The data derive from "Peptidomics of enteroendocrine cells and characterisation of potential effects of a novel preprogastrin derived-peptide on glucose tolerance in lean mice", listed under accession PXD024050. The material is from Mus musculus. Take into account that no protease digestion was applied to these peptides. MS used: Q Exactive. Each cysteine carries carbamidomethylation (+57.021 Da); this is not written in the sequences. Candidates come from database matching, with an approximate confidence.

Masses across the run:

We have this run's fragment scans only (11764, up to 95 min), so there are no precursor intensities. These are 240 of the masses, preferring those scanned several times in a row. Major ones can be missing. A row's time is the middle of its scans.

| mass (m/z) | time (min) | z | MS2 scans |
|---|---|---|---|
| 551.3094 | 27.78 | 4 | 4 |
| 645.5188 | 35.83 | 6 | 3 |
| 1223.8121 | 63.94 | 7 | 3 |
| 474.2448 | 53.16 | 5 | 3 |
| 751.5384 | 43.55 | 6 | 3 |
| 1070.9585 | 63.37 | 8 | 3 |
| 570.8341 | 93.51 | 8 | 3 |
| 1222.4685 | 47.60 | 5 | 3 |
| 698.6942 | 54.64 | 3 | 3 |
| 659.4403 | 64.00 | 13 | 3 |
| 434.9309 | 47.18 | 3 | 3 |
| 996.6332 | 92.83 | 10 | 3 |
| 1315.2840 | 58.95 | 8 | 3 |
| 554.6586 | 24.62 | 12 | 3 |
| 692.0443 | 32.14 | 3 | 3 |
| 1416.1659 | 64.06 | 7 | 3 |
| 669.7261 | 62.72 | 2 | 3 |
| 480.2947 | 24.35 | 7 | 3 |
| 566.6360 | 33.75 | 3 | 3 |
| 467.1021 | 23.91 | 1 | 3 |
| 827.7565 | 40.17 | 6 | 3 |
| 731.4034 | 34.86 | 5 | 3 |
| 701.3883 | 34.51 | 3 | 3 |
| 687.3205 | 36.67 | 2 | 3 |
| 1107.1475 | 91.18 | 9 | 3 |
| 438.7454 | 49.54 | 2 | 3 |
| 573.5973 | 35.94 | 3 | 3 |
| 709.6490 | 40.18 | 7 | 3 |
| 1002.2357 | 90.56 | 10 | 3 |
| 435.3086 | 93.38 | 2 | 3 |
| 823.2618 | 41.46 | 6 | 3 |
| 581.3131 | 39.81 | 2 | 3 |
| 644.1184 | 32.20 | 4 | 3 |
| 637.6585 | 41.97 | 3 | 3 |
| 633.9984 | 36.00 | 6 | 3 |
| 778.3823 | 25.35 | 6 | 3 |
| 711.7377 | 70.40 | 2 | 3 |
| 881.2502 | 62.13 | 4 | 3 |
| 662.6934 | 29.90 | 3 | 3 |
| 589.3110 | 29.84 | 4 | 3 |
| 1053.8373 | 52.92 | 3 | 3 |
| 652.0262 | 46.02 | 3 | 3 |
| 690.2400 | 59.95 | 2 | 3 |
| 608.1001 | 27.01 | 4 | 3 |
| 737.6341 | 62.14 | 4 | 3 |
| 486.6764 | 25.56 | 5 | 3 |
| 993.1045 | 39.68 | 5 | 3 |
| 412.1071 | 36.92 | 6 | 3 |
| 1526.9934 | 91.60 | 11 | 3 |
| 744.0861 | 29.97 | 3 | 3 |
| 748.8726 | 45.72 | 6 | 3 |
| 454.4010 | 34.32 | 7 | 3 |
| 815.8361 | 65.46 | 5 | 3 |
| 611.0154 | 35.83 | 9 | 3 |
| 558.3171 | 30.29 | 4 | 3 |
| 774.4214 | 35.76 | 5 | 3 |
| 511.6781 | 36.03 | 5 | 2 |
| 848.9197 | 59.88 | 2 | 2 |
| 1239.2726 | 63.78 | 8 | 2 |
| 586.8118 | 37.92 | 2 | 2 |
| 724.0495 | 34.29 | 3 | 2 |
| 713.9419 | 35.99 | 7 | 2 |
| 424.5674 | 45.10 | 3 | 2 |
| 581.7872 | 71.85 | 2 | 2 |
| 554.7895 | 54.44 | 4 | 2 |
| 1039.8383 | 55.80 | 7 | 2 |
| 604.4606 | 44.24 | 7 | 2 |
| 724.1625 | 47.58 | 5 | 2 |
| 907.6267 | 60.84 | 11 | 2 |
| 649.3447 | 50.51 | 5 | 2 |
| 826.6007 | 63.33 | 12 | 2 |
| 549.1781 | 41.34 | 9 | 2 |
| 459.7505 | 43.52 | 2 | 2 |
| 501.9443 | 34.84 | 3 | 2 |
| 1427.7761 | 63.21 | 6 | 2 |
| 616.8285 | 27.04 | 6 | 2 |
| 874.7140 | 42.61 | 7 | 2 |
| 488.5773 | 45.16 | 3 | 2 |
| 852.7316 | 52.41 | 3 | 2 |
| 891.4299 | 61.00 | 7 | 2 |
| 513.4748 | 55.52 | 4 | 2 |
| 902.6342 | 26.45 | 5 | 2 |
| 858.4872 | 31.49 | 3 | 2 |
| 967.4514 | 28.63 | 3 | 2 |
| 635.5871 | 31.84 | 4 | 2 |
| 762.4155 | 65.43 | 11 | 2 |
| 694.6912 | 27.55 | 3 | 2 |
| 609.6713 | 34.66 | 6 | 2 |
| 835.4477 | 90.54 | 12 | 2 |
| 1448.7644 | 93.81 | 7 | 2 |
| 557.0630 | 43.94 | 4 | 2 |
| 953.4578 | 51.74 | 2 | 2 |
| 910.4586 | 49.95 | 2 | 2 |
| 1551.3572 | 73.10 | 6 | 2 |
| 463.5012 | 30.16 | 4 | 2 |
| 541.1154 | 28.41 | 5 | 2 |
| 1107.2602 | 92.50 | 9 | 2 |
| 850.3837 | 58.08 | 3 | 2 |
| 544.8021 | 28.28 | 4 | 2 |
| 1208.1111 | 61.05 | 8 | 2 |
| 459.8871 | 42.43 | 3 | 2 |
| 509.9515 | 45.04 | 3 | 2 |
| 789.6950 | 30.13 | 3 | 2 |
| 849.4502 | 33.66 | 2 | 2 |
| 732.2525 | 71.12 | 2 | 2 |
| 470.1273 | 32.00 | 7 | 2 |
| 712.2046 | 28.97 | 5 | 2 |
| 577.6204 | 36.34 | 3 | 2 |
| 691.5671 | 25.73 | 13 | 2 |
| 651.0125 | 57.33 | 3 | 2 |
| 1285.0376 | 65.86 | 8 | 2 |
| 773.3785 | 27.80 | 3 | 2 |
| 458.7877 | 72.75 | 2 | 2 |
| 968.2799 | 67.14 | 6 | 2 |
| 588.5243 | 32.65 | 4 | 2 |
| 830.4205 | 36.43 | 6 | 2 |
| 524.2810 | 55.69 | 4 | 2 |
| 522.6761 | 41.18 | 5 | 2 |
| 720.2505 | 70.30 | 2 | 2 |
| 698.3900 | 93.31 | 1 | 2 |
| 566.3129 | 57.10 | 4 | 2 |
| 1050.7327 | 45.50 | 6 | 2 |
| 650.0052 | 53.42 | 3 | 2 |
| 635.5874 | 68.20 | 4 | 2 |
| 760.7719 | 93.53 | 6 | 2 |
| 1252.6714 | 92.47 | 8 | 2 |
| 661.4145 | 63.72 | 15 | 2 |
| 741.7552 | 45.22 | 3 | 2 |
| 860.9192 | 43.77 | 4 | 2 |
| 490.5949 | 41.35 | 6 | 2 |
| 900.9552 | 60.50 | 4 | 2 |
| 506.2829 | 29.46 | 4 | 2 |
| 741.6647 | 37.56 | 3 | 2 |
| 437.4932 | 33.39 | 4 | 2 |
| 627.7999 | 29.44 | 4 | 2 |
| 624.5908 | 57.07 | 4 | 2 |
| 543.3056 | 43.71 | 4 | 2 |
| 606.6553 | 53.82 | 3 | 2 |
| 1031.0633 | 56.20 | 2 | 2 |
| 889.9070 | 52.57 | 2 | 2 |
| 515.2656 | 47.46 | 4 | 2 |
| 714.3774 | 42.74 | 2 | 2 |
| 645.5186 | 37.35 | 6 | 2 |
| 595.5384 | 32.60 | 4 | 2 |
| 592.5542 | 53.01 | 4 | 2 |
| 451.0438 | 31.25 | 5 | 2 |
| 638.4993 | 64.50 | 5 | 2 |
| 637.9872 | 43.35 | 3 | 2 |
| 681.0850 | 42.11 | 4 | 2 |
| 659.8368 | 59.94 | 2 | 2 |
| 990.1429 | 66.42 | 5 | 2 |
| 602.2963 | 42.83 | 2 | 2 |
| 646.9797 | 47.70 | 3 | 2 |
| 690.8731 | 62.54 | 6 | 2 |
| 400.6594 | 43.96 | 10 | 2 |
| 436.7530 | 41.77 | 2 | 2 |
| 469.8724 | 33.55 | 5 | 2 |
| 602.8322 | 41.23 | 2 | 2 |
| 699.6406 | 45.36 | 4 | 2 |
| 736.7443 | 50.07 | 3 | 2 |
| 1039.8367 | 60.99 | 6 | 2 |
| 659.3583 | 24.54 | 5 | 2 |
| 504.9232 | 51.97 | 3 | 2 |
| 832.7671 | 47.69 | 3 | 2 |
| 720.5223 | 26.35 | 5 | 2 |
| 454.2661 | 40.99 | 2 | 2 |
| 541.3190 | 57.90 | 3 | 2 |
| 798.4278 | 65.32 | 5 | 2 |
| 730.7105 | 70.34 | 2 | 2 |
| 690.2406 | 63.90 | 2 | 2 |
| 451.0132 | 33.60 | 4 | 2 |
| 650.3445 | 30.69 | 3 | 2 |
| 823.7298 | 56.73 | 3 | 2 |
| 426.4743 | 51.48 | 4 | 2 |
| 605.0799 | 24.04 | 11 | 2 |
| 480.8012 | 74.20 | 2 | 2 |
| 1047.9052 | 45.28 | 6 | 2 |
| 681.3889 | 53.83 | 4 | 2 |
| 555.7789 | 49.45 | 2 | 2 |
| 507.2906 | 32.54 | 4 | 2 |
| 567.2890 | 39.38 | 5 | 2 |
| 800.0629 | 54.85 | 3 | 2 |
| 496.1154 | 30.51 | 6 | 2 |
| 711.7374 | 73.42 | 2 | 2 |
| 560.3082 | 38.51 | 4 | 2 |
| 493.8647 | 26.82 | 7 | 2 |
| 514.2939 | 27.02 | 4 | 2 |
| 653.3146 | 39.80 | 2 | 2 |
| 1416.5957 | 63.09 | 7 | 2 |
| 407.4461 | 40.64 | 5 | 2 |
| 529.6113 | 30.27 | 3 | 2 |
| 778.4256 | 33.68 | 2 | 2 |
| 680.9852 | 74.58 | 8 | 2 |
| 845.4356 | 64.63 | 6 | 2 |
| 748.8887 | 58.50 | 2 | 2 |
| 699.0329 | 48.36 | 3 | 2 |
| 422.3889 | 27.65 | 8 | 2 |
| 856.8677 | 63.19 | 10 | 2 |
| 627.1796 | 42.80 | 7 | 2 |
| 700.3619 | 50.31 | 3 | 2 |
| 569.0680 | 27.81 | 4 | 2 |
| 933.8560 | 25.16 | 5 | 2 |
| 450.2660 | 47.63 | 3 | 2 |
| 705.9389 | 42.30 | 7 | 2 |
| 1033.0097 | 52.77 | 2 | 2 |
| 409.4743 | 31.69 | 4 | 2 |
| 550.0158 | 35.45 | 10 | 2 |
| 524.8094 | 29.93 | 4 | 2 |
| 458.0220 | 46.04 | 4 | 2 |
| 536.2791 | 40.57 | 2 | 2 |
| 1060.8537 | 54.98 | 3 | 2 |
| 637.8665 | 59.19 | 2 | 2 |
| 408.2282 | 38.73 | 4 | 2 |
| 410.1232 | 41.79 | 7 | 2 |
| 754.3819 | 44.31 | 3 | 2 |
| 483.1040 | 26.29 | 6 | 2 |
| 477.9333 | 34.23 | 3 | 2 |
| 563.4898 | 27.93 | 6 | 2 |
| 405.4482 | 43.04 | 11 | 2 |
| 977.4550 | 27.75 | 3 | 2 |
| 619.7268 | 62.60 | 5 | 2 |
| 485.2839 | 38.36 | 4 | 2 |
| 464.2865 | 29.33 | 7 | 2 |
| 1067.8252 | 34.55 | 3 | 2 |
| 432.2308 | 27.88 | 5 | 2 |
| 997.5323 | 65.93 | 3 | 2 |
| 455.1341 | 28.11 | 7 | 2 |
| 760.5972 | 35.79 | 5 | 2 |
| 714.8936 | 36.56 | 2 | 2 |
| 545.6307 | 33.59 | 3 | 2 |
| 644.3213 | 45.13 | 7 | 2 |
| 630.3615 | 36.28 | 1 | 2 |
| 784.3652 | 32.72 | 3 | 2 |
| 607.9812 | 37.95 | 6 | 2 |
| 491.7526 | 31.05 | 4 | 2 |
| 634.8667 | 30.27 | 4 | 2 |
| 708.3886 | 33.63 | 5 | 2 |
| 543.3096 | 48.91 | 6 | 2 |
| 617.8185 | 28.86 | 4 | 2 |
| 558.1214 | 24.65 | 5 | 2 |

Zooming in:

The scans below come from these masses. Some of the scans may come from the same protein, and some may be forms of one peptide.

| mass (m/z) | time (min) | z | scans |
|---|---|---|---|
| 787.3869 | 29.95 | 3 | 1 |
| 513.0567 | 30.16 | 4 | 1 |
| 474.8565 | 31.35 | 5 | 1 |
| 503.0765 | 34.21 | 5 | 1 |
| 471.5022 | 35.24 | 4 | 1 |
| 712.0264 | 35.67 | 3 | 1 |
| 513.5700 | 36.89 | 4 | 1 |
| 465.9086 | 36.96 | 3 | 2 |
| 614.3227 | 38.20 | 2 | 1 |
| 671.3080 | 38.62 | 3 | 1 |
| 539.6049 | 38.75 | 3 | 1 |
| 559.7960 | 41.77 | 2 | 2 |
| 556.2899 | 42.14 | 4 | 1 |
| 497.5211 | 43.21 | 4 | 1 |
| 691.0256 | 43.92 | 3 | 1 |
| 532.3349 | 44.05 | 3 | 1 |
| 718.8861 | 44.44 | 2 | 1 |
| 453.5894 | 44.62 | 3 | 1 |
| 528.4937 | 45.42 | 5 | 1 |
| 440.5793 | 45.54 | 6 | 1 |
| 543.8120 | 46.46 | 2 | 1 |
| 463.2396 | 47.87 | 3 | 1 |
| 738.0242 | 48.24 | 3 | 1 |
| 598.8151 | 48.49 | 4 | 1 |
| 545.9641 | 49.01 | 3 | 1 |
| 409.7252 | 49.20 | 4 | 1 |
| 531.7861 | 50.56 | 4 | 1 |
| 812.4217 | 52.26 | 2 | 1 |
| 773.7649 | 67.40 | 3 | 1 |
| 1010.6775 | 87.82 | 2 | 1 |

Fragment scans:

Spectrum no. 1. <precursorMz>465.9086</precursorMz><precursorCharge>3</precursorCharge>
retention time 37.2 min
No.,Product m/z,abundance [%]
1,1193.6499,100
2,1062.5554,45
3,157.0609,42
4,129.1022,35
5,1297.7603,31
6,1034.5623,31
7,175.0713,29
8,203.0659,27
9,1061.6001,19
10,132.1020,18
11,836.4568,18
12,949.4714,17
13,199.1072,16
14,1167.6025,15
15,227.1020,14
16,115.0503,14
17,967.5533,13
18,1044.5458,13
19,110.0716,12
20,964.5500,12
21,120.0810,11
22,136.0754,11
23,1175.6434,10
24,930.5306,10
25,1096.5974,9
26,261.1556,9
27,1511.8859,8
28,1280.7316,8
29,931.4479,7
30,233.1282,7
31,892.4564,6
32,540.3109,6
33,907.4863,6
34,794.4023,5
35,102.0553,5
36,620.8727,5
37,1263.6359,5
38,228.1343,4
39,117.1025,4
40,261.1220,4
Peptide call: SDPEGEKIHTGLL [probable]
Annotated peaks: 1193.6499 is y11 | 175.0713 is a2 | 203.0659 is b2 | 132.1020 is y1 | 967.5533 is y9 | 110.0716 is imm(H) | 1175.6434 is y11-H2O | 1096.5974 is y10 | 540.3109 is y5 | 102.0553 is imm(E)

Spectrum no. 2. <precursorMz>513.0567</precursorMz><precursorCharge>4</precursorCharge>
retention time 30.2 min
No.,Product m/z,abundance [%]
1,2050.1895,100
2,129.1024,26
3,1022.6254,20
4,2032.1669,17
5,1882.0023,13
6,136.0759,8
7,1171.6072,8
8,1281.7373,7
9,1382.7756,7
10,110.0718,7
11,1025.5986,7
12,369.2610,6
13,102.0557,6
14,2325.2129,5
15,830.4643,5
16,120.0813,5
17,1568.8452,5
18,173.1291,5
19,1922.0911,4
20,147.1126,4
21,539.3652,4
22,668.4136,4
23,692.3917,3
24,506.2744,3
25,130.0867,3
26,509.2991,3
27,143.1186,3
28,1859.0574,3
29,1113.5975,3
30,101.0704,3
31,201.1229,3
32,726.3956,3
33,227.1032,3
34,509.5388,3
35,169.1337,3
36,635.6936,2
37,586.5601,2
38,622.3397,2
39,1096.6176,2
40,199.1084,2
Peptide call: EKVKPTAAKAKETPKTPPK [probable]
Annotated peaks: 129.1024 is y1-H2O | 1281.7373 is b12 | 1382.7756 is b13 | 1025.5986 is y9 | 102.0557 is a1 | 147.1126 is y1 | 130.0867 is y1-NH3 | 1096.6176 is y10

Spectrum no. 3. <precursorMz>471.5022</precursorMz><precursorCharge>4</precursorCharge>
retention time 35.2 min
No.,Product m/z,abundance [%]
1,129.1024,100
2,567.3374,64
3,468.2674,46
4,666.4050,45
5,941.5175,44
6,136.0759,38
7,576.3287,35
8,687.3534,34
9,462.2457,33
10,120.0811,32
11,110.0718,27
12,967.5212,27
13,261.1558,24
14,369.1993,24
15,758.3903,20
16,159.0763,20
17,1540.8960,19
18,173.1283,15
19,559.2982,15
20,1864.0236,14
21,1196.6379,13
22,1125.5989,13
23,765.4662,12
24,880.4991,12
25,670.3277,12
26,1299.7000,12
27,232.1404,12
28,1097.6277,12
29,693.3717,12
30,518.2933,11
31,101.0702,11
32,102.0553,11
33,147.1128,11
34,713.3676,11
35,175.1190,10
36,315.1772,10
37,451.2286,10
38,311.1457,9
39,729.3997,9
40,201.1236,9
Peptide call: SARFPQASASDVVVVHGR [secure]
Annotated peaks: 567.3374 is y5 | 468.2674 is y4 | 666.4050 is y6 | 687.3534 is b6 | 462.2457 is b4 | 120.0811 is imm(F) | 110.0718 is imm(H) | 369.1993 is y3 | 758.3903 is b7 | 159.0763 is b2 | 559.2982 is b5 | 1196.6379 is y12 | 1125.5989 is y11 | 765.4662 is y7 | 880.4991 is y8 | 670.3277 is b6-NH3 | 232.1404 is y2 | 101.0702 is imm(Q) | 175.1190 is y1 | 315.1772 is b3

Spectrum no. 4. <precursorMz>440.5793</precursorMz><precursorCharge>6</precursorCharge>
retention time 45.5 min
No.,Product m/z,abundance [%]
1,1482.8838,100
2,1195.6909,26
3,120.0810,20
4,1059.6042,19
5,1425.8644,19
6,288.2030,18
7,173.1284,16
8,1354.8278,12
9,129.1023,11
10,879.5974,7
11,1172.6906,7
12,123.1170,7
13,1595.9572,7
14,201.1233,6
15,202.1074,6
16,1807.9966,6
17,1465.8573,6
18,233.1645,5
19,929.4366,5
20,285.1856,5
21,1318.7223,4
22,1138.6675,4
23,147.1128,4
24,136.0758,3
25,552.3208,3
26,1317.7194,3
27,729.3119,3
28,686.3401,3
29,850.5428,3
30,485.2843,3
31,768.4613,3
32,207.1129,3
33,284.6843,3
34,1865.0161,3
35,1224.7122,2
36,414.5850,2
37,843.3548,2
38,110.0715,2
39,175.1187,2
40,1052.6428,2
Peptide call: SLERAEAGDNLGALVRGLKREDLR [probable]
Annotated peaks: 1482.8838 is y13 | 1425.8644 is y12 | 288.2030 is y2 | 173.1284 is a2 | 1354.8278 is y11 | 1595.9572 is y14 | 201.1233 is b2 | 1807.9966 is y16-NH3 | 1465.8573 is y13-NH3 | 929.4366 is b9 | 686.3401 is b6 | 1224.7122 is y10-NH3 | 414.5850 is y10+++ | 175.1187 is y1

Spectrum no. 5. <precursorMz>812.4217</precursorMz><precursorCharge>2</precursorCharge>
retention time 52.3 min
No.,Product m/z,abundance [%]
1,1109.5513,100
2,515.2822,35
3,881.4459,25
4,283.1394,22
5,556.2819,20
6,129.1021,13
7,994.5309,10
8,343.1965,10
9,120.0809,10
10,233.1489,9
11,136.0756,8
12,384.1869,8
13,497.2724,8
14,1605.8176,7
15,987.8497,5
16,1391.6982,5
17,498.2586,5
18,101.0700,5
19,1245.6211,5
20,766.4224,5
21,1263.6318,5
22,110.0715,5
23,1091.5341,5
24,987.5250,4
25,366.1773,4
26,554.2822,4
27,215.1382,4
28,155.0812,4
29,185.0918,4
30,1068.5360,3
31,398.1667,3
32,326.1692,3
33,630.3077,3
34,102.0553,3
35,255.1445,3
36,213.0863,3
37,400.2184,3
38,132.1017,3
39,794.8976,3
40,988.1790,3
Peptide call: RVNGEPLDLDPGQTL [secure]
Annotated peaks: 1109.5513 is b10 | 515.2822 is y5 | 881.4459 is b8 | 283.1394 is internal PGQ | 556.2819 is b5 | 994.5309 is b9 | 343.1965 is y3-H2O | 233.1489 is y2 | 384.1869 is internal PGQT | 497.2724 is y5-H2O | 1391.6982 is b13 | 498.2586 is y5-NH3 | 101.0700 is imm(Q) | 1245.6211 is b12-H2O | 766.4224 is b7 | 1263.6318 is b12 | 554.2822 is internal PLDLD | 215.1382 is y2-H2O | 155.0812 is internal PG | 185.0918 is internal DP-CO | 398.1667 is internal NGEP | 326.1692 is internal PLD | 630.3077 is y6 | 102.0553 is imm(E) | 213.0863 is internal DP | 400.2184 is y4-H2O | 132.1017 is y1

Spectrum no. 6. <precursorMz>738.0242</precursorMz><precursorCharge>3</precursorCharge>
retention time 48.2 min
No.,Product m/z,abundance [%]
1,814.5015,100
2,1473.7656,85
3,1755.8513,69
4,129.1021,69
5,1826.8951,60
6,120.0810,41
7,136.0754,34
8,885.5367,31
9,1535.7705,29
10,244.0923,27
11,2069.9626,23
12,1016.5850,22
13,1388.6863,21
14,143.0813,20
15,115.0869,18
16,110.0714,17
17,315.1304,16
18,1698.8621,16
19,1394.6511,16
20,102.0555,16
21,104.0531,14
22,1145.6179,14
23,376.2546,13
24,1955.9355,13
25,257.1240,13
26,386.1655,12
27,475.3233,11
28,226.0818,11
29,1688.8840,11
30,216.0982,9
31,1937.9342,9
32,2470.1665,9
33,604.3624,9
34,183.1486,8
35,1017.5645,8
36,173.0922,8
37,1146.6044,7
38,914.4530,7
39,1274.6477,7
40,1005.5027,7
Peptide call: AANEAGYFNEEMAPIEVKTK [secure]
Annotated peaks: 814.5015 is y7 | 1755.8513 is y15 | 129.1021 is y1-H2O | 1826.8951 is y16 | 120.0810 is imm(F) | 136.0754 is imm(Y) | 885.5367 is y8 | 1535.7705 is y13 | 244.0923 is internal NE | 2069.9626 is y18 | 1016.5850 is y9 | 1388.6863 is y12 | 143.0813 is b2 | 115.0869 is a2 | 315.1304 is internal ANE | 102.0555 is imm(E) | 104.0531 is imm(M) | 1145.6179 is y10 | 376.2546 is y3 | 1955.9355 is y17 | 257.1240 is b3 | 386.1655 is b4 | 475.3233 is y4 | 226.0818 is internal NE-H2O | 216.0982 is internal NE-CO | 1937.9342 is y17-H2O | 604.3624 is y5 | 1274.6477 is y11

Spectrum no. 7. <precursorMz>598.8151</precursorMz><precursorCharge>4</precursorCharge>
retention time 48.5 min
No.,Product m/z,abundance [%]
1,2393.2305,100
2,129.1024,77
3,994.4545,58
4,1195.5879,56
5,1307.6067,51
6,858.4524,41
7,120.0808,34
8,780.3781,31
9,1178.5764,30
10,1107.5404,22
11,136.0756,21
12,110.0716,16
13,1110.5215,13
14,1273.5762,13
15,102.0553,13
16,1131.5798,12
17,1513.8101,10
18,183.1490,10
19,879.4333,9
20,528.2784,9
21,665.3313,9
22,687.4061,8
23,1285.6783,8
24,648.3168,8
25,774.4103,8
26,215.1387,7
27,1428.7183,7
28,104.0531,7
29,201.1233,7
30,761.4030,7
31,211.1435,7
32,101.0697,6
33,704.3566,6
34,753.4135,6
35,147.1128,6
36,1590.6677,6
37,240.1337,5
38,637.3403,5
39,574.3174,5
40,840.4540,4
Peptide call: [+42.0106]-SRELHDVDLAEVKPLVEKGES [secure]
Annotated peaks: 994.4545 is b8 | 1307.6067 is b11 | 858.4524 is y8 | 1178.5764 is b10 | 1107.5404 is b9 | 110.0716 is imm(H) | 102.0553 is a1 | 1513.8101 is y14 | 183.1490 is internal PL-CO | 879.4333 is b7 | 528.2784 is b4 | 665.3313 is b5 | 1285.6783 is y12 | 648.3168 is y6 | 761.4030 is y7 | 211.1435 is internal PL | 637.3403 is a5 | 840.4540 is y8-H2O

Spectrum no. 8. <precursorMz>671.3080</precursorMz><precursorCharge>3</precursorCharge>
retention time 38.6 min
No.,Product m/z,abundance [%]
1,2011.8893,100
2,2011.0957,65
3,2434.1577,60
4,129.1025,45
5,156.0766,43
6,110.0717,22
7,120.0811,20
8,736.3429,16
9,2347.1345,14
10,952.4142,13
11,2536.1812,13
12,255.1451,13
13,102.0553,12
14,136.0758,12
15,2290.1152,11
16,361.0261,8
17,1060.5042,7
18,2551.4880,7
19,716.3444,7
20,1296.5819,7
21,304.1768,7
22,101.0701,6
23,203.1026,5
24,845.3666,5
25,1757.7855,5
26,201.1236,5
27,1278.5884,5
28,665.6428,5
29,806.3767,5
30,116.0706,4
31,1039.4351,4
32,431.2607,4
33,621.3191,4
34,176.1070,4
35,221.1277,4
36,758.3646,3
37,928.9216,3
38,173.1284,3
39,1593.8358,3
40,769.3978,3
Peptide call: RFPGYDSESKEFNAEVH [secure]
Annotated peaks: 156.0766 is y1 | 110.0717 is imm(H) | 120.0811 is imm(F) | 736.3429 is b6 | 952.4142 is b8 | 255.1451 is y2 | 102.0553 is imm(E) | 136.0758 is imm(Y) | 1060.5042 is y9 | 716.3444 is y6 | 1296.5819 is b11 | 304.1768 is b2 | 845.3666 is y7 | 1757.7855 is b15 | 1278.5884 is b11-H2O | 665.6428 is prec-NH3+++ | 1039.4351 is b9 | 621.3191 is b5 | 928.9216 is b16++

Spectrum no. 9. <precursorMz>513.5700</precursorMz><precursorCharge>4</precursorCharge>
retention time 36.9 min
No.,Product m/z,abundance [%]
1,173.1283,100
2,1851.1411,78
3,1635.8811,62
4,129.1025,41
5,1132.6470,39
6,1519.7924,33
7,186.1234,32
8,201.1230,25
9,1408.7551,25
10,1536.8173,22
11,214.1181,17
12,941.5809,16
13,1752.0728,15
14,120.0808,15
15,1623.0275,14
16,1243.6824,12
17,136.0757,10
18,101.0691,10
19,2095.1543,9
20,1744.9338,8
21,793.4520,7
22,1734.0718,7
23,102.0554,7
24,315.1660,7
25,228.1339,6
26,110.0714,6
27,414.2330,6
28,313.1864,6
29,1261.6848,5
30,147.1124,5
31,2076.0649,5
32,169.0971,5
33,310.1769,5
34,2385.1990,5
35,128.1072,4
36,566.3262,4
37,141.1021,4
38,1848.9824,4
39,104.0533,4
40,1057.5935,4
Peptide call: SIVEKIQAKLPGIAKKKAE [uncertain]
Annotated peaks: 173.1283 is a2 | 1851.1411 is y17 | 201.1230 is b2 | 941.5809 is y9 | 1752.0728 is y16 | 1623.0275 is y15 | 1734.0718 is y16-H2O | 102.0554 is imm(E) | 313.1864 is internal IQA

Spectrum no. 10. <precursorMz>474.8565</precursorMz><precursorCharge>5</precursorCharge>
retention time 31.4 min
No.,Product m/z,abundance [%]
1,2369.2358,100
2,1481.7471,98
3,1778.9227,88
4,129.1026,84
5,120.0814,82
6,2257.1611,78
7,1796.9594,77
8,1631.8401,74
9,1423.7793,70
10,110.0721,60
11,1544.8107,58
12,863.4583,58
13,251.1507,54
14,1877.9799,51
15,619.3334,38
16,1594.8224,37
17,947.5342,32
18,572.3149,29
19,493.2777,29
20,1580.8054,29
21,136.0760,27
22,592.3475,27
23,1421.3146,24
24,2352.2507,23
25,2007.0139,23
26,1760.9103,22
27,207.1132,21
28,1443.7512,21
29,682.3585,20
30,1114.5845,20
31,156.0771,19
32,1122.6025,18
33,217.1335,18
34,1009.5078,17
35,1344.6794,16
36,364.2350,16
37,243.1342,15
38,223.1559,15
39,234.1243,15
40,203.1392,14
Peptide call: LHLEVFSPRNEGKPFPKHTH [secure]
Annotated peaks: 1778.9227 is y15 | 120.0814 is imm(F) | 2257.1611 is y19 | 1631.8401 is y14 | 110.0721 is imm(H) | 1544.8107 is y13 | 863.4583 is y7 | 251.1507 is b2 | 1877.9799 is y16 | 619.3334 is y5 | 493.2777 is b4 | 592.3475 is b5 | 2007.0139 is y17 | 1760.9103 is y15-H2O | 207.1132 is y5+++ | 156.0771 is y1 | 364.2350 is b3 | 243.1342 is internal LE | 223.1559 is a2

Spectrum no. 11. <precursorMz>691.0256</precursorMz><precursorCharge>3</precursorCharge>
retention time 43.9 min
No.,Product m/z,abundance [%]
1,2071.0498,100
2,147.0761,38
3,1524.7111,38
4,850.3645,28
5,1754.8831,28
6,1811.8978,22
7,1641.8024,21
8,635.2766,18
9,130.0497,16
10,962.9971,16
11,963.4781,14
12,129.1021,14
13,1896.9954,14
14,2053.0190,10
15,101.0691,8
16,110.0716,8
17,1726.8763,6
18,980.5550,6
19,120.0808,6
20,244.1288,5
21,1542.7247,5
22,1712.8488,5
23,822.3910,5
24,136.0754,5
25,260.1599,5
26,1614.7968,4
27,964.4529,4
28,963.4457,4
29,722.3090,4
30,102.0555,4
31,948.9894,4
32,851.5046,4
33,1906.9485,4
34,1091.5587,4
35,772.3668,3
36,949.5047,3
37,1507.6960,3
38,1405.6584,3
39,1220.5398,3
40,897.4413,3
Peptide call: RDFTDSQLQEGKHVIGLQ [secure]
Annotated peaks: 2071.0498 is prec | 147.0761 is y1 | 1524.7111 is b13-H2O | 850.3645 is b7 | 1754.8831 is b15 | 1811.8978 is b16 | 1641.8024 is b14 | 635.2766 is b5 | 130.0497 is y1-NH3 | 962.9971 is b17++ | 101.0691 is imm(Q) | 110.0716 is imm(H) | 1726.8763 is a15 | 980.5550 is y9 | 120.0808 is imm(F) | 1542.7247 is b13 | 260.1599 is y2 | 964.4529 is b8 isotope | 963.4457 is b8 | 722.3090 is b6 | 102.0555 is imm(E) | 851.5046 is y8 | 1906.9485 is b17-H2O | 1405.6584 is b12 | 1220.5398 is b10 | 897.4413 is b16-H2O++

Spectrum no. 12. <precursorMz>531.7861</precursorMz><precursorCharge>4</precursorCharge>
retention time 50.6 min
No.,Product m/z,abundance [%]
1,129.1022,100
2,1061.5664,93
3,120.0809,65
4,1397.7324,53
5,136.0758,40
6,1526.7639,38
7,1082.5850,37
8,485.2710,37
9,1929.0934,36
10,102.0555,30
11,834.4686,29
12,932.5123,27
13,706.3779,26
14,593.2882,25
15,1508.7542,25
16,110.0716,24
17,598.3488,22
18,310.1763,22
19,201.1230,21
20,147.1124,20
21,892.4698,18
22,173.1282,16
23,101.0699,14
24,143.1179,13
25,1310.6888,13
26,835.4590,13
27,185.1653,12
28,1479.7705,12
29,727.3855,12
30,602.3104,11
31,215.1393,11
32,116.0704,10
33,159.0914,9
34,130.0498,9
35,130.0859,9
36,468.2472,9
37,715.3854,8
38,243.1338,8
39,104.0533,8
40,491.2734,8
Peptide call: KLNELESDLTFKIGPEYK [secure]
Annotated peaks: 129.1022 is y1-H2O | 120.0809 is imm(F) | 1397.7324 is y12 | 136.0758 is imm(Y) | 1526.7639 is y13 | 1082.5850 is y9 | 485.2710 is b4 | 102.0555 is imm(E) | 834.4686 is y7 | 706.3779 is y6 | 593.2882 is y5 | 1508.7542 is y13-H2O | 598.3488 is b5 | 310.1763 is y2 | 147.1124 is y1 | 1310.6888 is y11 | 727.3855 is b6 | 215.1393 is internal LT | 130.0859 is y1-NH3 | 468.2472 is b4-NH3 | 243.1338 is internal EL | 491.2734 is y8++

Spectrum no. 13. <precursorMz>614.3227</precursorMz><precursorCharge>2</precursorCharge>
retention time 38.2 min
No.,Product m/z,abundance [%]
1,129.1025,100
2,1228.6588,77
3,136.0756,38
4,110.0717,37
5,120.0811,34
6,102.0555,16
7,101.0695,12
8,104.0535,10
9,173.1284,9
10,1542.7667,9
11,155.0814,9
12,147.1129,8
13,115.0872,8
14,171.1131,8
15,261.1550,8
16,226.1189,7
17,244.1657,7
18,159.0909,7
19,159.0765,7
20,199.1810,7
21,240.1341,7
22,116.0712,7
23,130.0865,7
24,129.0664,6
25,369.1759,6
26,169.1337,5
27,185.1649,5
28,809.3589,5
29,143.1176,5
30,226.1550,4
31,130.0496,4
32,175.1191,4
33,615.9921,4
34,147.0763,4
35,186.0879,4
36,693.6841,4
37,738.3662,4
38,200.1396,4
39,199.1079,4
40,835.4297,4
Peptide call: no reliable match

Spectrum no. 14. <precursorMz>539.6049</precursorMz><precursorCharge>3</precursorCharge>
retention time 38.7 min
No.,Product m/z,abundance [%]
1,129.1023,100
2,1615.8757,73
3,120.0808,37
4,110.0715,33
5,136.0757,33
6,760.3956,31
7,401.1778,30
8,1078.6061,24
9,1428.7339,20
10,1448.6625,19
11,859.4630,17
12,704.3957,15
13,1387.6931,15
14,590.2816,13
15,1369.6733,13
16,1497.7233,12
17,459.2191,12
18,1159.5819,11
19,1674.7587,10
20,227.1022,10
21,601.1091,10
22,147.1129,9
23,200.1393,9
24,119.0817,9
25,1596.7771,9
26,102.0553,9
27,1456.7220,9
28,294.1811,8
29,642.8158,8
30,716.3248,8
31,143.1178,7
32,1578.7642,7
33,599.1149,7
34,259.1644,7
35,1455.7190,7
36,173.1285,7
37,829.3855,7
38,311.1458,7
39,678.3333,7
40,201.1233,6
Peptide call: TQIDHYVGIARDQT [secure]
Annotated peaks: 110.0715 is imm(H) | 136.0757 is imm(Y) | 760.3956 is y7 | 859.4630 is y8 | 1387.6931 is y12 | 590.2816 is y5 | 1369.6733 is b12 | 1497.7233 is b13 | 1159.5819 is y10 | 102.0553 is y1-H2O

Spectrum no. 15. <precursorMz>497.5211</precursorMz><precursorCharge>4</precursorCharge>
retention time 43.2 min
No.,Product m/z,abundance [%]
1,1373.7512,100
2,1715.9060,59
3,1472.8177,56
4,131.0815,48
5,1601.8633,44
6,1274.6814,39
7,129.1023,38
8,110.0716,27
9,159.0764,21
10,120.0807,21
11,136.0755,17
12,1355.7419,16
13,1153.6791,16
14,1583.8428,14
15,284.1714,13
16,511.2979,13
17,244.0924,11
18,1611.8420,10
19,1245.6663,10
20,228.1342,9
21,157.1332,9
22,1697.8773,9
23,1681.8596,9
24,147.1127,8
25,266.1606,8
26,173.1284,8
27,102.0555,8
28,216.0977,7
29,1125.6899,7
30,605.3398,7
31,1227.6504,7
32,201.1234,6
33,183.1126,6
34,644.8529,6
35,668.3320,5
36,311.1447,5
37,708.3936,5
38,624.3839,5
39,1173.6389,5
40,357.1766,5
Peptide call: SAINEVVTREYTINIHK [secure]
Annotated peaks: 1373.7512 is y11 | 1715.9060 is y14 | 1472.8177 is y12 | 131.0815 is a2 | 1601.8633 is y13 | 1274.6814 is y10 | 129.1023 is y1-H2O | 110.0716 is imm(H) | 159.0764 is b2 | 136.0755 is imm(Y) | 1355.7419 is y11-H2O | 1583.8428 is y13-H2O | 284.1714 is y2 | 511.2979 is y4 | 244.0924 is internal NE | 228.1342 is internal IN | 147.1127 is y1 | 266.1606 is y2-H2O | 173.1284 is internal VT-CO | 102.0555 is imm(E) | 216.0977 is internal NE-CO | 201.1234 is internal VT | 183.1126 is internal VT-H2O | 624.3839 is y5 | 1173.6389 is y9 | 357.1766 is internal INE

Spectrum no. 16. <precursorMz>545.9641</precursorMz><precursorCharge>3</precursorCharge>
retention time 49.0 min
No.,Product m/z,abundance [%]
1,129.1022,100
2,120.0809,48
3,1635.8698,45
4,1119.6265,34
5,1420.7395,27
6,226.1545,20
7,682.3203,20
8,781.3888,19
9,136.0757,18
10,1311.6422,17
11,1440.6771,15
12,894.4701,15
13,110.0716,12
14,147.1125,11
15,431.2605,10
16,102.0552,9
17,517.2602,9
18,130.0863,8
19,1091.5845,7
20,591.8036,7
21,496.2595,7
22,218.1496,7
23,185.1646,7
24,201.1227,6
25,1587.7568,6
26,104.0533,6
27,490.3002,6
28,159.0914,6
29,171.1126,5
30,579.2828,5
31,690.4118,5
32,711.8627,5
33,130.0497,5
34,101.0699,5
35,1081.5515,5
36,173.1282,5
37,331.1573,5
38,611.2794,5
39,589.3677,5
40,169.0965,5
Peptide call: SKDSVPKLVADFMAK [secure]
Annotated peaks: 129.1022 is y1-H2O | 120.0809 is imm(F) | 1635.8698 is prec | 1119.6265 is y10 | 1420.7395 is y13 | 226.1545 is internal PK | 682.3203 is y6 | 781.3888 is y7 | 894.4701 is y8 | 147.1125 is y1 | 517.2602 is b5 | 130.0863 is y1-NH3 | 496.2595 is y4 | 218.1496 is y2 | 201.1227 is y2-NH3 | 104.0533 is imm(M) | 171.1126 is internal VA | 331.1573 is b3 | 611.2794 is y5

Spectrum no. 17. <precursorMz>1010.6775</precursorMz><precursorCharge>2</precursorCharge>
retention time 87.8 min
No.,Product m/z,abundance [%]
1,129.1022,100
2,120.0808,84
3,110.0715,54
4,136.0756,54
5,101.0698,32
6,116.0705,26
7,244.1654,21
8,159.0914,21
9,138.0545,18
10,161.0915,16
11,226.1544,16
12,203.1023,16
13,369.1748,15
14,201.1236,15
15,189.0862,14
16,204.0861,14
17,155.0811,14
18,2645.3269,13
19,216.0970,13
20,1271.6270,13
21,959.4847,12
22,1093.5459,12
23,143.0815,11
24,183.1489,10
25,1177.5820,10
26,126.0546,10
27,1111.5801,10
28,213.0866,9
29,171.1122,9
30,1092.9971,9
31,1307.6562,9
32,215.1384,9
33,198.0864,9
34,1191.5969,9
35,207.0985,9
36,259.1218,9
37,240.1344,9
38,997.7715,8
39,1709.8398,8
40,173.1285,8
Peptide call: no peptide assigned

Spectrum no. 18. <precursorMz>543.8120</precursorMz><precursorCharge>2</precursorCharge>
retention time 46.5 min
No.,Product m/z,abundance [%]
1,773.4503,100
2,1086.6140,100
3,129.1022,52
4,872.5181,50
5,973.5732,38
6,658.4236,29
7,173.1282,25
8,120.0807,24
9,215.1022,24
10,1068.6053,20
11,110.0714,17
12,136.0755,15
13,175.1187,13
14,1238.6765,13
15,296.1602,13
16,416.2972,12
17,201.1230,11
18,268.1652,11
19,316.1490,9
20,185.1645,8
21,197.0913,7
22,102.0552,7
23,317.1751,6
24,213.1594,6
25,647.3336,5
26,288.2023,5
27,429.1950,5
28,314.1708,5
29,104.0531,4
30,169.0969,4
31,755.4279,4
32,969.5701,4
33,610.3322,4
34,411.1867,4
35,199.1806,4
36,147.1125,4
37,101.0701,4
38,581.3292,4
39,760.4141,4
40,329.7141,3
Peptide call: [+42.0106]-ATVDLEKLR [secure]
Annotated peaks: 773.4503 is y6 | 1086.6140 is prec | 872.5181 is y7 | 973.5732 is y8 | 658.4236 is y5 | 173.1282 is internal TV-CO | 215.1022 is b2 | 175.1187 is y1 | 296.1602 is b3-H2O | 416.2972 is y3 | 201.1230 is internal TV | 316.1490 is internal TVD | 197.0913 is b2-H2O | 102.0552 is imm(E) | 288.2023 is y2 | 429.1950 is b4 | 314.1708 is b3 | 411.1867 is b4-H2O | 329.7141 is y5++

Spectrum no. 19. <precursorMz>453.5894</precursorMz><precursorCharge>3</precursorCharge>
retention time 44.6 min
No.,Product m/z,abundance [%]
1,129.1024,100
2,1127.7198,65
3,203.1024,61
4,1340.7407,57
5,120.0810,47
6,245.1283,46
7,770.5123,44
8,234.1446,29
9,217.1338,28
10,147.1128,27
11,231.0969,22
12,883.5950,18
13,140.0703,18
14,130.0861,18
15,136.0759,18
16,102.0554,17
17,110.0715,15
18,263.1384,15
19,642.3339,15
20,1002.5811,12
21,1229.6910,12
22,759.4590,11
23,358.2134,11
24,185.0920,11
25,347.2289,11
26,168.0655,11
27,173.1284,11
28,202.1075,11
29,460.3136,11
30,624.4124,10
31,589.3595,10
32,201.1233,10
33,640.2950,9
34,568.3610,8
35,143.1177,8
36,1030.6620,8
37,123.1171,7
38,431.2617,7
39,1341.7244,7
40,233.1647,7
Peptide call: QDLDKGLELISK [secure]
Annotated peaks: 129.1024 is y1-H2O | 234.1446 is y2 | 147.1128 is y1 | 130.0861 is y1-NH3 | 102.0554 is imm(E) | 1002.5811 is y9 | 759.4590 is y7 | 347.2289 is y3 | 460.3136 is y4 | 589.3595 is y5 | 640.2950 is b6-NH3

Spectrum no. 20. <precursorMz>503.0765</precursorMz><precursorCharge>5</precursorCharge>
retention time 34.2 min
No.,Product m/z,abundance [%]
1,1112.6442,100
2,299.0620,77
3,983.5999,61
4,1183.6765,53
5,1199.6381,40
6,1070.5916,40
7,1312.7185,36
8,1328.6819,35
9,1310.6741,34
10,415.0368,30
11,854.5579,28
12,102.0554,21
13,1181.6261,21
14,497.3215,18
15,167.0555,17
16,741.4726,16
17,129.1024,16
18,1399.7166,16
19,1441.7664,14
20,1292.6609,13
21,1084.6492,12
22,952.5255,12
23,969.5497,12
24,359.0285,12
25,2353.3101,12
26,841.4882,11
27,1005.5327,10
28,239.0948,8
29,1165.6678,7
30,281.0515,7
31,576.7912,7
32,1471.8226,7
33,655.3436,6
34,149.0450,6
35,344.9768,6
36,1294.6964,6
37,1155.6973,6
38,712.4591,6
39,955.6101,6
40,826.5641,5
Peptide call: RRLTTIIEEAEETQESKPKPR [secure]
Annotated peaks: 1112.6442 is b9 | 983.5999 is b8 | 1183.6765 is b10 | 1199.6381 is y10 | 1070.5916 is y9 | 1312.7185 is b11 | 1328.6819 is y11 | 1310.6741 is y11-H2O | 854.5579 is b7 | 102.0554 is imm(E) | 1181.6261 is y10-H2O | 497.3215 is y4 | 741.4726 is b6 | 1399.7166 is y12 | 1441.7664 is b12 | 1084.6492 is a9 | 952.5255 is y8-NH3 | 969.5497 is y8 | 841.4882 is y7 | 1165.6678 is b10-H2O | 955.6101 is a8 | 826.5641 is a7

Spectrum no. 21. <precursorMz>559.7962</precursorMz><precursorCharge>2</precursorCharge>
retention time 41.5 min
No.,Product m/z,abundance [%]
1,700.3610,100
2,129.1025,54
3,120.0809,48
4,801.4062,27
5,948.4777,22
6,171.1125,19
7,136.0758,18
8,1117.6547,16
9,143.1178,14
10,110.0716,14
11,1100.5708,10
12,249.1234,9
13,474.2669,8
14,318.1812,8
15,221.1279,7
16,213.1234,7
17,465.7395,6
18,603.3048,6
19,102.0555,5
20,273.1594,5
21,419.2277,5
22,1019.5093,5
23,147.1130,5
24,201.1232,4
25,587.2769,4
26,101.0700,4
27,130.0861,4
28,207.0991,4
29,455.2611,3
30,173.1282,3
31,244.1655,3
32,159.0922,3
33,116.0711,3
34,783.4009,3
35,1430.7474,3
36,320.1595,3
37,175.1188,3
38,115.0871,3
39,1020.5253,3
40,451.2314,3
Peptide call: VAFTPEGERL [secure]
Annotated peaks: 700.3610 is y6 | 120.0809 is imm(F) | 801.4062 is y7 | 948.4777 is y8 | 171.1125 is b2 | 143.1178 is a2 | 249.1234 is internal FT | 474.2669 is y4 | 318.1812 is b3 | 221.1279 is internal FT-CO | 465.7395 is y8-H2O++ | 603.3048 is y5 | 102.0555 is imm(E) | 419.2277 is b4 | 1019.5093 is y9 | 783.4009 is y7-H2O | 320.1595 is internal AFT

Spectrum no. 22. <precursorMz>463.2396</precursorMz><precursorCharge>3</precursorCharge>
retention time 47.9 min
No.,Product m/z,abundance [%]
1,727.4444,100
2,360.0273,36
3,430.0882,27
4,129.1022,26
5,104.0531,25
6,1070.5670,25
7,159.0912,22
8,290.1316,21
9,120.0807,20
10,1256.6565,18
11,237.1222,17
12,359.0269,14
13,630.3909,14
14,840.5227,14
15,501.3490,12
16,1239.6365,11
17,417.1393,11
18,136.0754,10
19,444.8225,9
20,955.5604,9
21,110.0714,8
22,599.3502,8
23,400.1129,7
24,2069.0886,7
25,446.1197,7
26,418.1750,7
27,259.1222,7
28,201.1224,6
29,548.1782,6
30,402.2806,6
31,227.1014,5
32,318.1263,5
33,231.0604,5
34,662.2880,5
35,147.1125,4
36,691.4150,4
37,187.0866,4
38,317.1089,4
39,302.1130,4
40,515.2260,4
Peptide call: MWDDLPEVVRK [secure]
Annotated peaks: 727.4444 is y6 | 129.1022 is y1-H2O | 104.0531 is imm(M) | 159.0912 is imm(W) | 290.1316 is a2 | 1256.6565 is y10 | 630.3909 is y5 | 840.5227 is y7 | 501.3490 is y4 | 1239.6365 is y10-NH3 | 417.1393 is internal WDD | 955.5604 is y8 | 548.1782 is b4 | 402.2806 is y3 | 227.1014 is internal PE | 318.1263 is b2 | 231.0604 is internal DD | 147.1125 is y1 | 302.1130 is internal WD

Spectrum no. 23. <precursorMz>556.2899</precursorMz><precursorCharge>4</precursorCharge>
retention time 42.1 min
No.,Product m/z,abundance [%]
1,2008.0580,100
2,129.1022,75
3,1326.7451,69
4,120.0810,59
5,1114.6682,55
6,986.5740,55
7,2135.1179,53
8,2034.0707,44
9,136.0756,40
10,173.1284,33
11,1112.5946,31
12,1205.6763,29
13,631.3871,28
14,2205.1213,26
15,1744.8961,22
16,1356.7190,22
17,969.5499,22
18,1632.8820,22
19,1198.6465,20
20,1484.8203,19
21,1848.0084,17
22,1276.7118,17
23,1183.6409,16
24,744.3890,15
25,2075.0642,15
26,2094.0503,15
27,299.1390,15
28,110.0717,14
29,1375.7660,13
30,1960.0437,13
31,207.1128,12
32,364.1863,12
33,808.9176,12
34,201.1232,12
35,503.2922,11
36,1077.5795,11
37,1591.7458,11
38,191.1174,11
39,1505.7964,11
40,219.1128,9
Peptide call: KFAMKEMGTPDVRIDTRLN [probable]
Annotated peaks: 120.0810 is imm(F) | 986.5740 is y8 | 1744.8961 is y15 | 1356.7190 is y12 | 969.5499 is y8-NH3 | 1198.6465 is y10 | 744.3890 is y13++ | 2094.0503 is y18 | 808.9176 is y14++ | 503.2922 is y4

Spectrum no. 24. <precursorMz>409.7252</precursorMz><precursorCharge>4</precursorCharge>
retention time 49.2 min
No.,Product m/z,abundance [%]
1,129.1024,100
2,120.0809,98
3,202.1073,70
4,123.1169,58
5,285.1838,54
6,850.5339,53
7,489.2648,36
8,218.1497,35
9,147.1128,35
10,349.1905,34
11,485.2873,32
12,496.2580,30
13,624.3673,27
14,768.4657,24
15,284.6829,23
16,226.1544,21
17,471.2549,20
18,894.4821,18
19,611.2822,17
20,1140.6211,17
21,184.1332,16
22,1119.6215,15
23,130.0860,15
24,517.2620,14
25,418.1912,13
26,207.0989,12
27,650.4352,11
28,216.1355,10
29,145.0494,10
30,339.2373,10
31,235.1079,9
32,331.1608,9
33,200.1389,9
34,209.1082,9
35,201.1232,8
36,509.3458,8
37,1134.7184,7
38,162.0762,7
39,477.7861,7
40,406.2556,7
The same neutral mass as scan 16, at another charge and at about the same time. Shared peaks include that scan's b3, b5, y1, y2, y4, y5, y8 and y10.
Peptide call: SKDSVPKLVADFMAK [secure]
Annotated peaks: 129.1024 is y1-H2O | 120.0809 is imm(F) | 489.2648 is a5 | 218.1497 is y2 | 147.1128 is y1 | 349.1905 is y3 | 496.2580 is y4 | 624.3673 is internal PKLVAD | 894.4821 is y8 | 611.2822 is y5 | 1140.6211 is b11 | 1119.6215 is y10 | 130.0860 is y1-NH3 | 517.2620 is b5 | 418.1912 is b4 | 216.1355 is b2 | 339.2373 is internal PKL | 331.1608 is b3 | 200.1389 is y2-H2O | 201.1232 is y2-NH3 | 509.3458 is internal PKLVA | 477.7861 is b9++

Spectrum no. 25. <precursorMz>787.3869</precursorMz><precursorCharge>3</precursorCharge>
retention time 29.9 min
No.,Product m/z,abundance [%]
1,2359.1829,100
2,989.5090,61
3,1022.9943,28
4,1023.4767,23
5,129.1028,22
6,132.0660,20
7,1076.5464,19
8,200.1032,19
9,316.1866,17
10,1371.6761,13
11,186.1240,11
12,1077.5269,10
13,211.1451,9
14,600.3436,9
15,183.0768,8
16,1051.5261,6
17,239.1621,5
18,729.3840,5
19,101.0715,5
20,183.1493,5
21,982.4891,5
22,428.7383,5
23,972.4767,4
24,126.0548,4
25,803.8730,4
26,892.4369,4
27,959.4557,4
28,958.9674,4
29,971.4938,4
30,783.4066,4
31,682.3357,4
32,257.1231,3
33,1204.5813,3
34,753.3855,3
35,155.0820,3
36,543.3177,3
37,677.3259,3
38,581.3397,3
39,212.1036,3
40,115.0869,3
Peptide call: AQGKPVSGQESSQSPYERQPLS [secure]
Annotated peaks: 989.5090 is y8 | 1022.9943 is b19++ | 1076.5464 is y9 | 200.1032 is b2 | 316.1866 is y3 | 1371.6761 is b14 | 186.1240 is internal GK | 211.1451 is internal PL | 600.3436 is y5 | 183.0768 is b2-NH3 | 1051.5261 is b11-H2O | 729.3840 is y6 | 101.0715 is imm(Q) | 183.1493 is internal PL-CO | 982.4891 is b10 | 972.4767 is y8-NH3 | 892.4369 is y7 | 958.9674 is b18++ | 971.4938 is y8-H2O | 257.1231 is b3 | 1204.5813 is y10 | 677.3259 is b14-H2O++ | 581.3397 is b6

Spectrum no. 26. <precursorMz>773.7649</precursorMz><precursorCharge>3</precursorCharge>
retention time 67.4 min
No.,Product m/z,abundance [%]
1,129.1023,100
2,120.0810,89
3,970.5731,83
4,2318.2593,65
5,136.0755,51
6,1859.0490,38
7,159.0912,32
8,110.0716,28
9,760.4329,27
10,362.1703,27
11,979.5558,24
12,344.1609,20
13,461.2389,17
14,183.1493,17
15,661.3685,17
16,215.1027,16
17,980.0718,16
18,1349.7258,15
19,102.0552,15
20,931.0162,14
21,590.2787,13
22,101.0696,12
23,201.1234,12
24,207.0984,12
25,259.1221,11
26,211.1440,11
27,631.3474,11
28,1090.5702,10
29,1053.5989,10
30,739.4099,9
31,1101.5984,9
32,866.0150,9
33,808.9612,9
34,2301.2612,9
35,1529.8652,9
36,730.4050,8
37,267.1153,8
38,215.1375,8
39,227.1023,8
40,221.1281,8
Peptide call: [+42.0106]-ATFVELSTKAKMPLVGLGTWK [uncertain] or [+42.0106]-ATFVELSTKAKMPIVGLGTWK [uncertain]
Leucine and isoleucine cannot be told apart here.
Annotated peaks (best match): 129.1023 is y1-H2O | 120.0810 is imm(F) | 970.5731 is y9 | 1859.0490 is y17 | 159.0912 is imm(W) | 760.4329 is y7 | 362.1703 is b3 | 979.5558 is y18++ | 344.1609 is b3-H2O | 461.2389 is b4 | 183.1493 is internal PL-CO | 661.3685 is y6 | 215.1027 is b2 | 1349.7258 is b12 | 102.0552 is imm(E) | 590.2787 is b5 | 201.1234 is internal LS | 211.1440 is internal PL | 1090.5702 is b10 | 1101.5984 is y10 | 808.9612 is y15++ | 1529.8652 is y14

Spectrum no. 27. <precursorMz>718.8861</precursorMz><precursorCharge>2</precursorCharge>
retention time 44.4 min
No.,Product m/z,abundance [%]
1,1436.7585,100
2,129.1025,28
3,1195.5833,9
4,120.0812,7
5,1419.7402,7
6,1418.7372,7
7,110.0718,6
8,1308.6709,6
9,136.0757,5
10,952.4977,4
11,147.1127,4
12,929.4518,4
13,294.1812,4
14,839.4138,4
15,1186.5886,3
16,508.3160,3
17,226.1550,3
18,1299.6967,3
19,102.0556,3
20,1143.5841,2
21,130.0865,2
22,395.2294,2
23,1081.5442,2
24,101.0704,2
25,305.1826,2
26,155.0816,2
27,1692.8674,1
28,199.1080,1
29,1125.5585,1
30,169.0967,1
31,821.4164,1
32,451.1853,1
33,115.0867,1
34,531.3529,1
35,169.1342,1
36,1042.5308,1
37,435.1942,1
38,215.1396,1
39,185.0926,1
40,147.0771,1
Compared with scan 12, this peptide measures about 687.36 Da lighter. Recurring here: scan 12's y1. Moved by the same mass: that scan's y9 to 395.2294 (y3 here), y13 to 839.4138 (y7 here).
Peptide call: KLNELESDLTFK [secure]
Annotated peaks: 1436.7585 is prec | 129.1025 is y1-H2O | 1195.5833 is y10 | 120.0812 is imm(F) | 1308.6709 is y11 | 952.4977 is y8 | 147.1127 is y1 | 929.4518 is b8 | 294.1812 is y2 | 839.4138 is y7 | 508.3160 is y4 | 102.0556 is imm(E) | 1143.5841 is b10 | 130.0865 is y1-NH3 | 395.2294 is y3 | 1081.5442 is y9 | 1042.5308 is b9

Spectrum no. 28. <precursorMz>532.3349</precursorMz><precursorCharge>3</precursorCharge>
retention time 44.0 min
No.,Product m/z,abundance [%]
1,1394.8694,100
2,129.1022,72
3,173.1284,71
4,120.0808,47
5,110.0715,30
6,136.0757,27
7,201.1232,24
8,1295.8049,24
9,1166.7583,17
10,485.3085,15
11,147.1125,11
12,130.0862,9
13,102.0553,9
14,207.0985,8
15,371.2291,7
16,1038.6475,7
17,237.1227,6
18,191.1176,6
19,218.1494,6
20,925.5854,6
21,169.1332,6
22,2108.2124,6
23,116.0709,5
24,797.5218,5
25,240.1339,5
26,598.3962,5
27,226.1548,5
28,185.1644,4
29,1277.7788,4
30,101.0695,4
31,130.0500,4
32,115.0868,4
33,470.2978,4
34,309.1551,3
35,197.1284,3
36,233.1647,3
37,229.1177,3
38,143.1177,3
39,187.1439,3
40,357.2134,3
Peptide call: SIVEKIQAKLPGIAK [secure]
Annotated peaks: 1394.8694 is y13 | 129.1022 is y1-H2O | 173.1284 is a2 | 201.1232 is b2 | 1295.8049 is y12 | 1166.7583 is y11 | 485.3085 is y5 | 147.1125 is y1 | 130.0862 is y1-NH3 | 102.0553 is imm(E) | 371.2291 is y4-NH3 | 218.1494 is y2 | 925.5854 is y9 | 797.5218 is y8 | 598.3962 is y6 | 101.0695 is imm(Q) | 470.2978 is internal IVEK | 229.1177 is internal VE | 357.2134 is internal VEK

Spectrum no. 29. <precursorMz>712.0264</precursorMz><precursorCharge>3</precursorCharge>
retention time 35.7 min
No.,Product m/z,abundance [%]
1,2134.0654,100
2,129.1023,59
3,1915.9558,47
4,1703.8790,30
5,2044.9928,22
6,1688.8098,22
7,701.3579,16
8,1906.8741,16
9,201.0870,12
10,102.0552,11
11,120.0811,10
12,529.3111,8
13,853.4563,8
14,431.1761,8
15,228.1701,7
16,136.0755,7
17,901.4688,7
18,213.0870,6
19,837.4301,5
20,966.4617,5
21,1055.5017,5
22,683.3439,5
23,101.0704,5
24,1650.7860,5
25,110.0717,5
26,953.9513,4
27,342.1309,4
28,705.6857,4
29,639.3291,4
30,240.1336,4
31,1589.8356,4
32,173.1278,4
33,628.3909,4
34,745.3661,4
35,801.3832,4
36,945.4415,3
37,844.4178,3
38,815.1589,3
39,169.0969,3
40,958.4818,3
Peptide call: VKEFFNGKEPSRGINPDEA [probable]
Annotated peaks: 1915.9558 is b17 | 1703.8790 is b15 | 2044.9928 is b18 | 701.3579 is b12-H2O++ | 1906.8741 is y17 | 201.0870 is y2-H2O | 102.0552 is imm(E) | 120.0811 is imm(F) | 431.1761 is y4 | 228.1701 is b2 | 1055.5017 is y10 | 953.9513 is y17++ | 342.1309 is internal PDE | 1589.8356 is b14 | 945.4415 is y17-NH3++ | 958.4818 is b17++

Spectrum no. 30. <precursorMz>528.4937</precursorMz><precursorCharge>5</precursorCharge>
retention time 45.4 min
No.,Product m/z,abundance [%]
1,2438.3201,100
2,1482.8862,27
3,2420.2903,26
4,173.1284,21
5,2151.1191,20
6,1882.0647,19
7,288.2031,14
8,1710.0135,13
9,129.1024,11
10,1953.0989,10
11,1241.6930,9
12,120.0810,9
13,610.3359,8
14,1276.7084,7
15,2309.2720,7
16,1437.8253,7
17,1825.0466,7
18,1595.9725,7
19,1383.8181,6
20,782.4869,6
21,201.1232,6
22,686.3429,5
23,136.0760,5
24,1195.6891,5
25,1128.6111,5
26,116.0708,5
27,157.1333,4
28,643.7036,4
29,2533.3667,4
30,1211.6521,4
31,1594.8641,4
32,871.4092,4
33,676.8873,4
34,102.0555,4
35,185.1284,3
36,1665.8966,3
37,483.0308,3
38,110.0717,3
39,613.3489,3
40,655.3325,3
The same neutral mass as scan 4, at another charge and at about the same time. Shared peaks include scan 4's b2, b6, y2, y13 and y14.
Peptide call: SLERAEAGDNLGALVRGLKREDLR [probable]
Annotated peaks: 2438.3201 is y22 | 1482.8862 is y13 | 173.1284 is a2 | 1882.0647 is y17 | 288.2031 is y2 | 1710.0135 is y15 | 1953.0989 is y18 | 2309.2720 is y21 | 1825.0466 is y16 | 1595.9725 is y14 | 201.1232 is b2 | 686.3429 is b6 | 157.1333 is internal AL-CO | 102.0555 is imm(E) | 185.1284 is internal AL

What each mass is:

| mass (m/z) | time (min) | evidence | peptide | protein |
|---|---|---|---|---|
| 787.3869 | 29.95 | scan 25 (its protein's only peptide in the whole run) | AQGKPVSGQESSQSPYERQPLS | Sec31a (rests on one peptide) |
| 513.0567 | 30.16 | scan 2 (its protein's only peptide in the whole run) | EKVKPTAAKAKETPKTPPK | Trdn (rests on one peptide) |
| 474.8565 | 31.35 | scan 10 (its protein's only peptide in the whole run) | LHLEVFSPRNEGKPFPKHTH | Dsg2 (rests on one peptide) |
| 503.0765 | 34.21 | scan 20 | RRLTTIIEEAEETQESKPKPR | Eppk1 |
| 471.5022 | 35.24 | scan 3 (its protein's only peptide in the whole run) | SARFPQASASDVVVVHGR | Acaa1a (rests on one peptide) |
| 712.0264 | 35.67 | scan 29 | VKEFFNGKEPSRGINPDEA | Hspa5 |
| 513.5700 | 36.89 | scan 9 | SIVEKIQAKLPGIAKKKAE (uncertain) | Rtn3, if the peptide is right |
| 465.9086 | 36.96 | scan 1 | SDPEGEKIHTGLL | Pdxdc1 |
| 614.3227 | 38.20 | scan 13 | no label | - |
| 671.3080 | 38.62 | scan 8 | RFPGYDSESKEFNAEVH | Rpl5 |
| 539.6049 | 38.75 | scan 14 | TQIDHYVGIARDQT | Rtn3 |
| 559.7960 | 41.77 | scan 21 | VAFTPEGERL | Hspa5 |
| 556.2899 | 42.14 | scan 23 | KFAMKEMGTPDVRIDTRLN | - |
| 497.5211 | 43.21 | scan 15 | SAINEVVTREYTINIHK | Rpl31 |
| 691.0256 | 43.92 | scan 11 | RDFTDSQLQEGKHVIGLQ | Tagln |
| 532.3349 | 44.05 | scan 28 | SIVEKIQAKLPGIAK | Rtn3 |
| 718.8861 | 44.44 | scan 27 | KLNELESDLTFK | Pdxdc1 |
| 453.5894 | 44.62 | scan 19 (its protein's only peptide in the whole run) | QDLDKGLELISK | Tomm70 (rests on one peptide) |
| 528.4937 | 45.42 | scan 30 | SLERAEAGDNLGALVRGLKREDLR | Tufm |
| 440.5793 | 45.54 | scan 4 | SLERAEAGDNLGALVRGLKREDLR | Tufm |
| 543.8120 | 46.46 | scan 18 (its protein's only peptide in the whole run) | [+42.0106]-ATVDLEKLR | Pfkl (rests on one peptide) |
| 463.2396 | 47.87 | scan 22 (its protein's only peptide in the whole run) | MWDDLPEVVRK | Bdh1 (rests on one peptide) |
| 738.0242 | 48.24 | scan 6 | AANEAGYFNEEMAPIEVKTK | Acaa2 |
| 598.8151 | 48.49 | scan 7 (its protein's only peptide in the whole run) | [+42.0106]-SRELHDVDLAEVKPLVEKGES | Ndrg1 (rests on one peptide) |
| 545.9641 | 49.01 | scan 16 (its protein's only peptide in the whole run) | SKDSVPKLVADFMAK | Adh1 (rests on one peptide) |
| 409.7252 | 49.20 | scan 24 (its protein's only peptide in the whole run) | SKDSVPKLVADFMAK | Adh1 (rests on one peptide) |
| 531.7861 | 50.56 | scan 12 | KLNELESDLTFKIGPEYK | Pdxdc1 |
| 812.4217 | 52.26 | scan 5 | RVNGEPLDLDPGQTL | Epcam |
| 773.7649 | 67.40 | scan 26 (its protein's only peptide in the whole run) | [+42.0106]-ATFVELSTKAKMPLVGLGTWK (I or L uncertain) | Akr1b7 (or a close relative) (rests on one peptide) |
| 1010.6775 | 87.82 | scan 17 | no label | - |

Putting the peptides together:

- Scans 1, 12 and 27: 3 peptides of Pyridoxal-dependent decarboxylase domain-containing protein 1 (Pdxdc1, Q99K01). These scans cover residues 537-549 and 551-568 of its 787 residues.
- Scans 14 and 28: 2 peptides of Reticulon-3 (Rtn3, Q9ES97). These scans cover residues 931-944 and 946-960 of its 964 residues. Scan 9 may belong here too.
- Scans 21 and 29: 2 peptides of Endoplasmic reticulum chaperone BiP (Hspa5, P20029). These scans cover residues 67-76 and 376-394 of its 655 residues.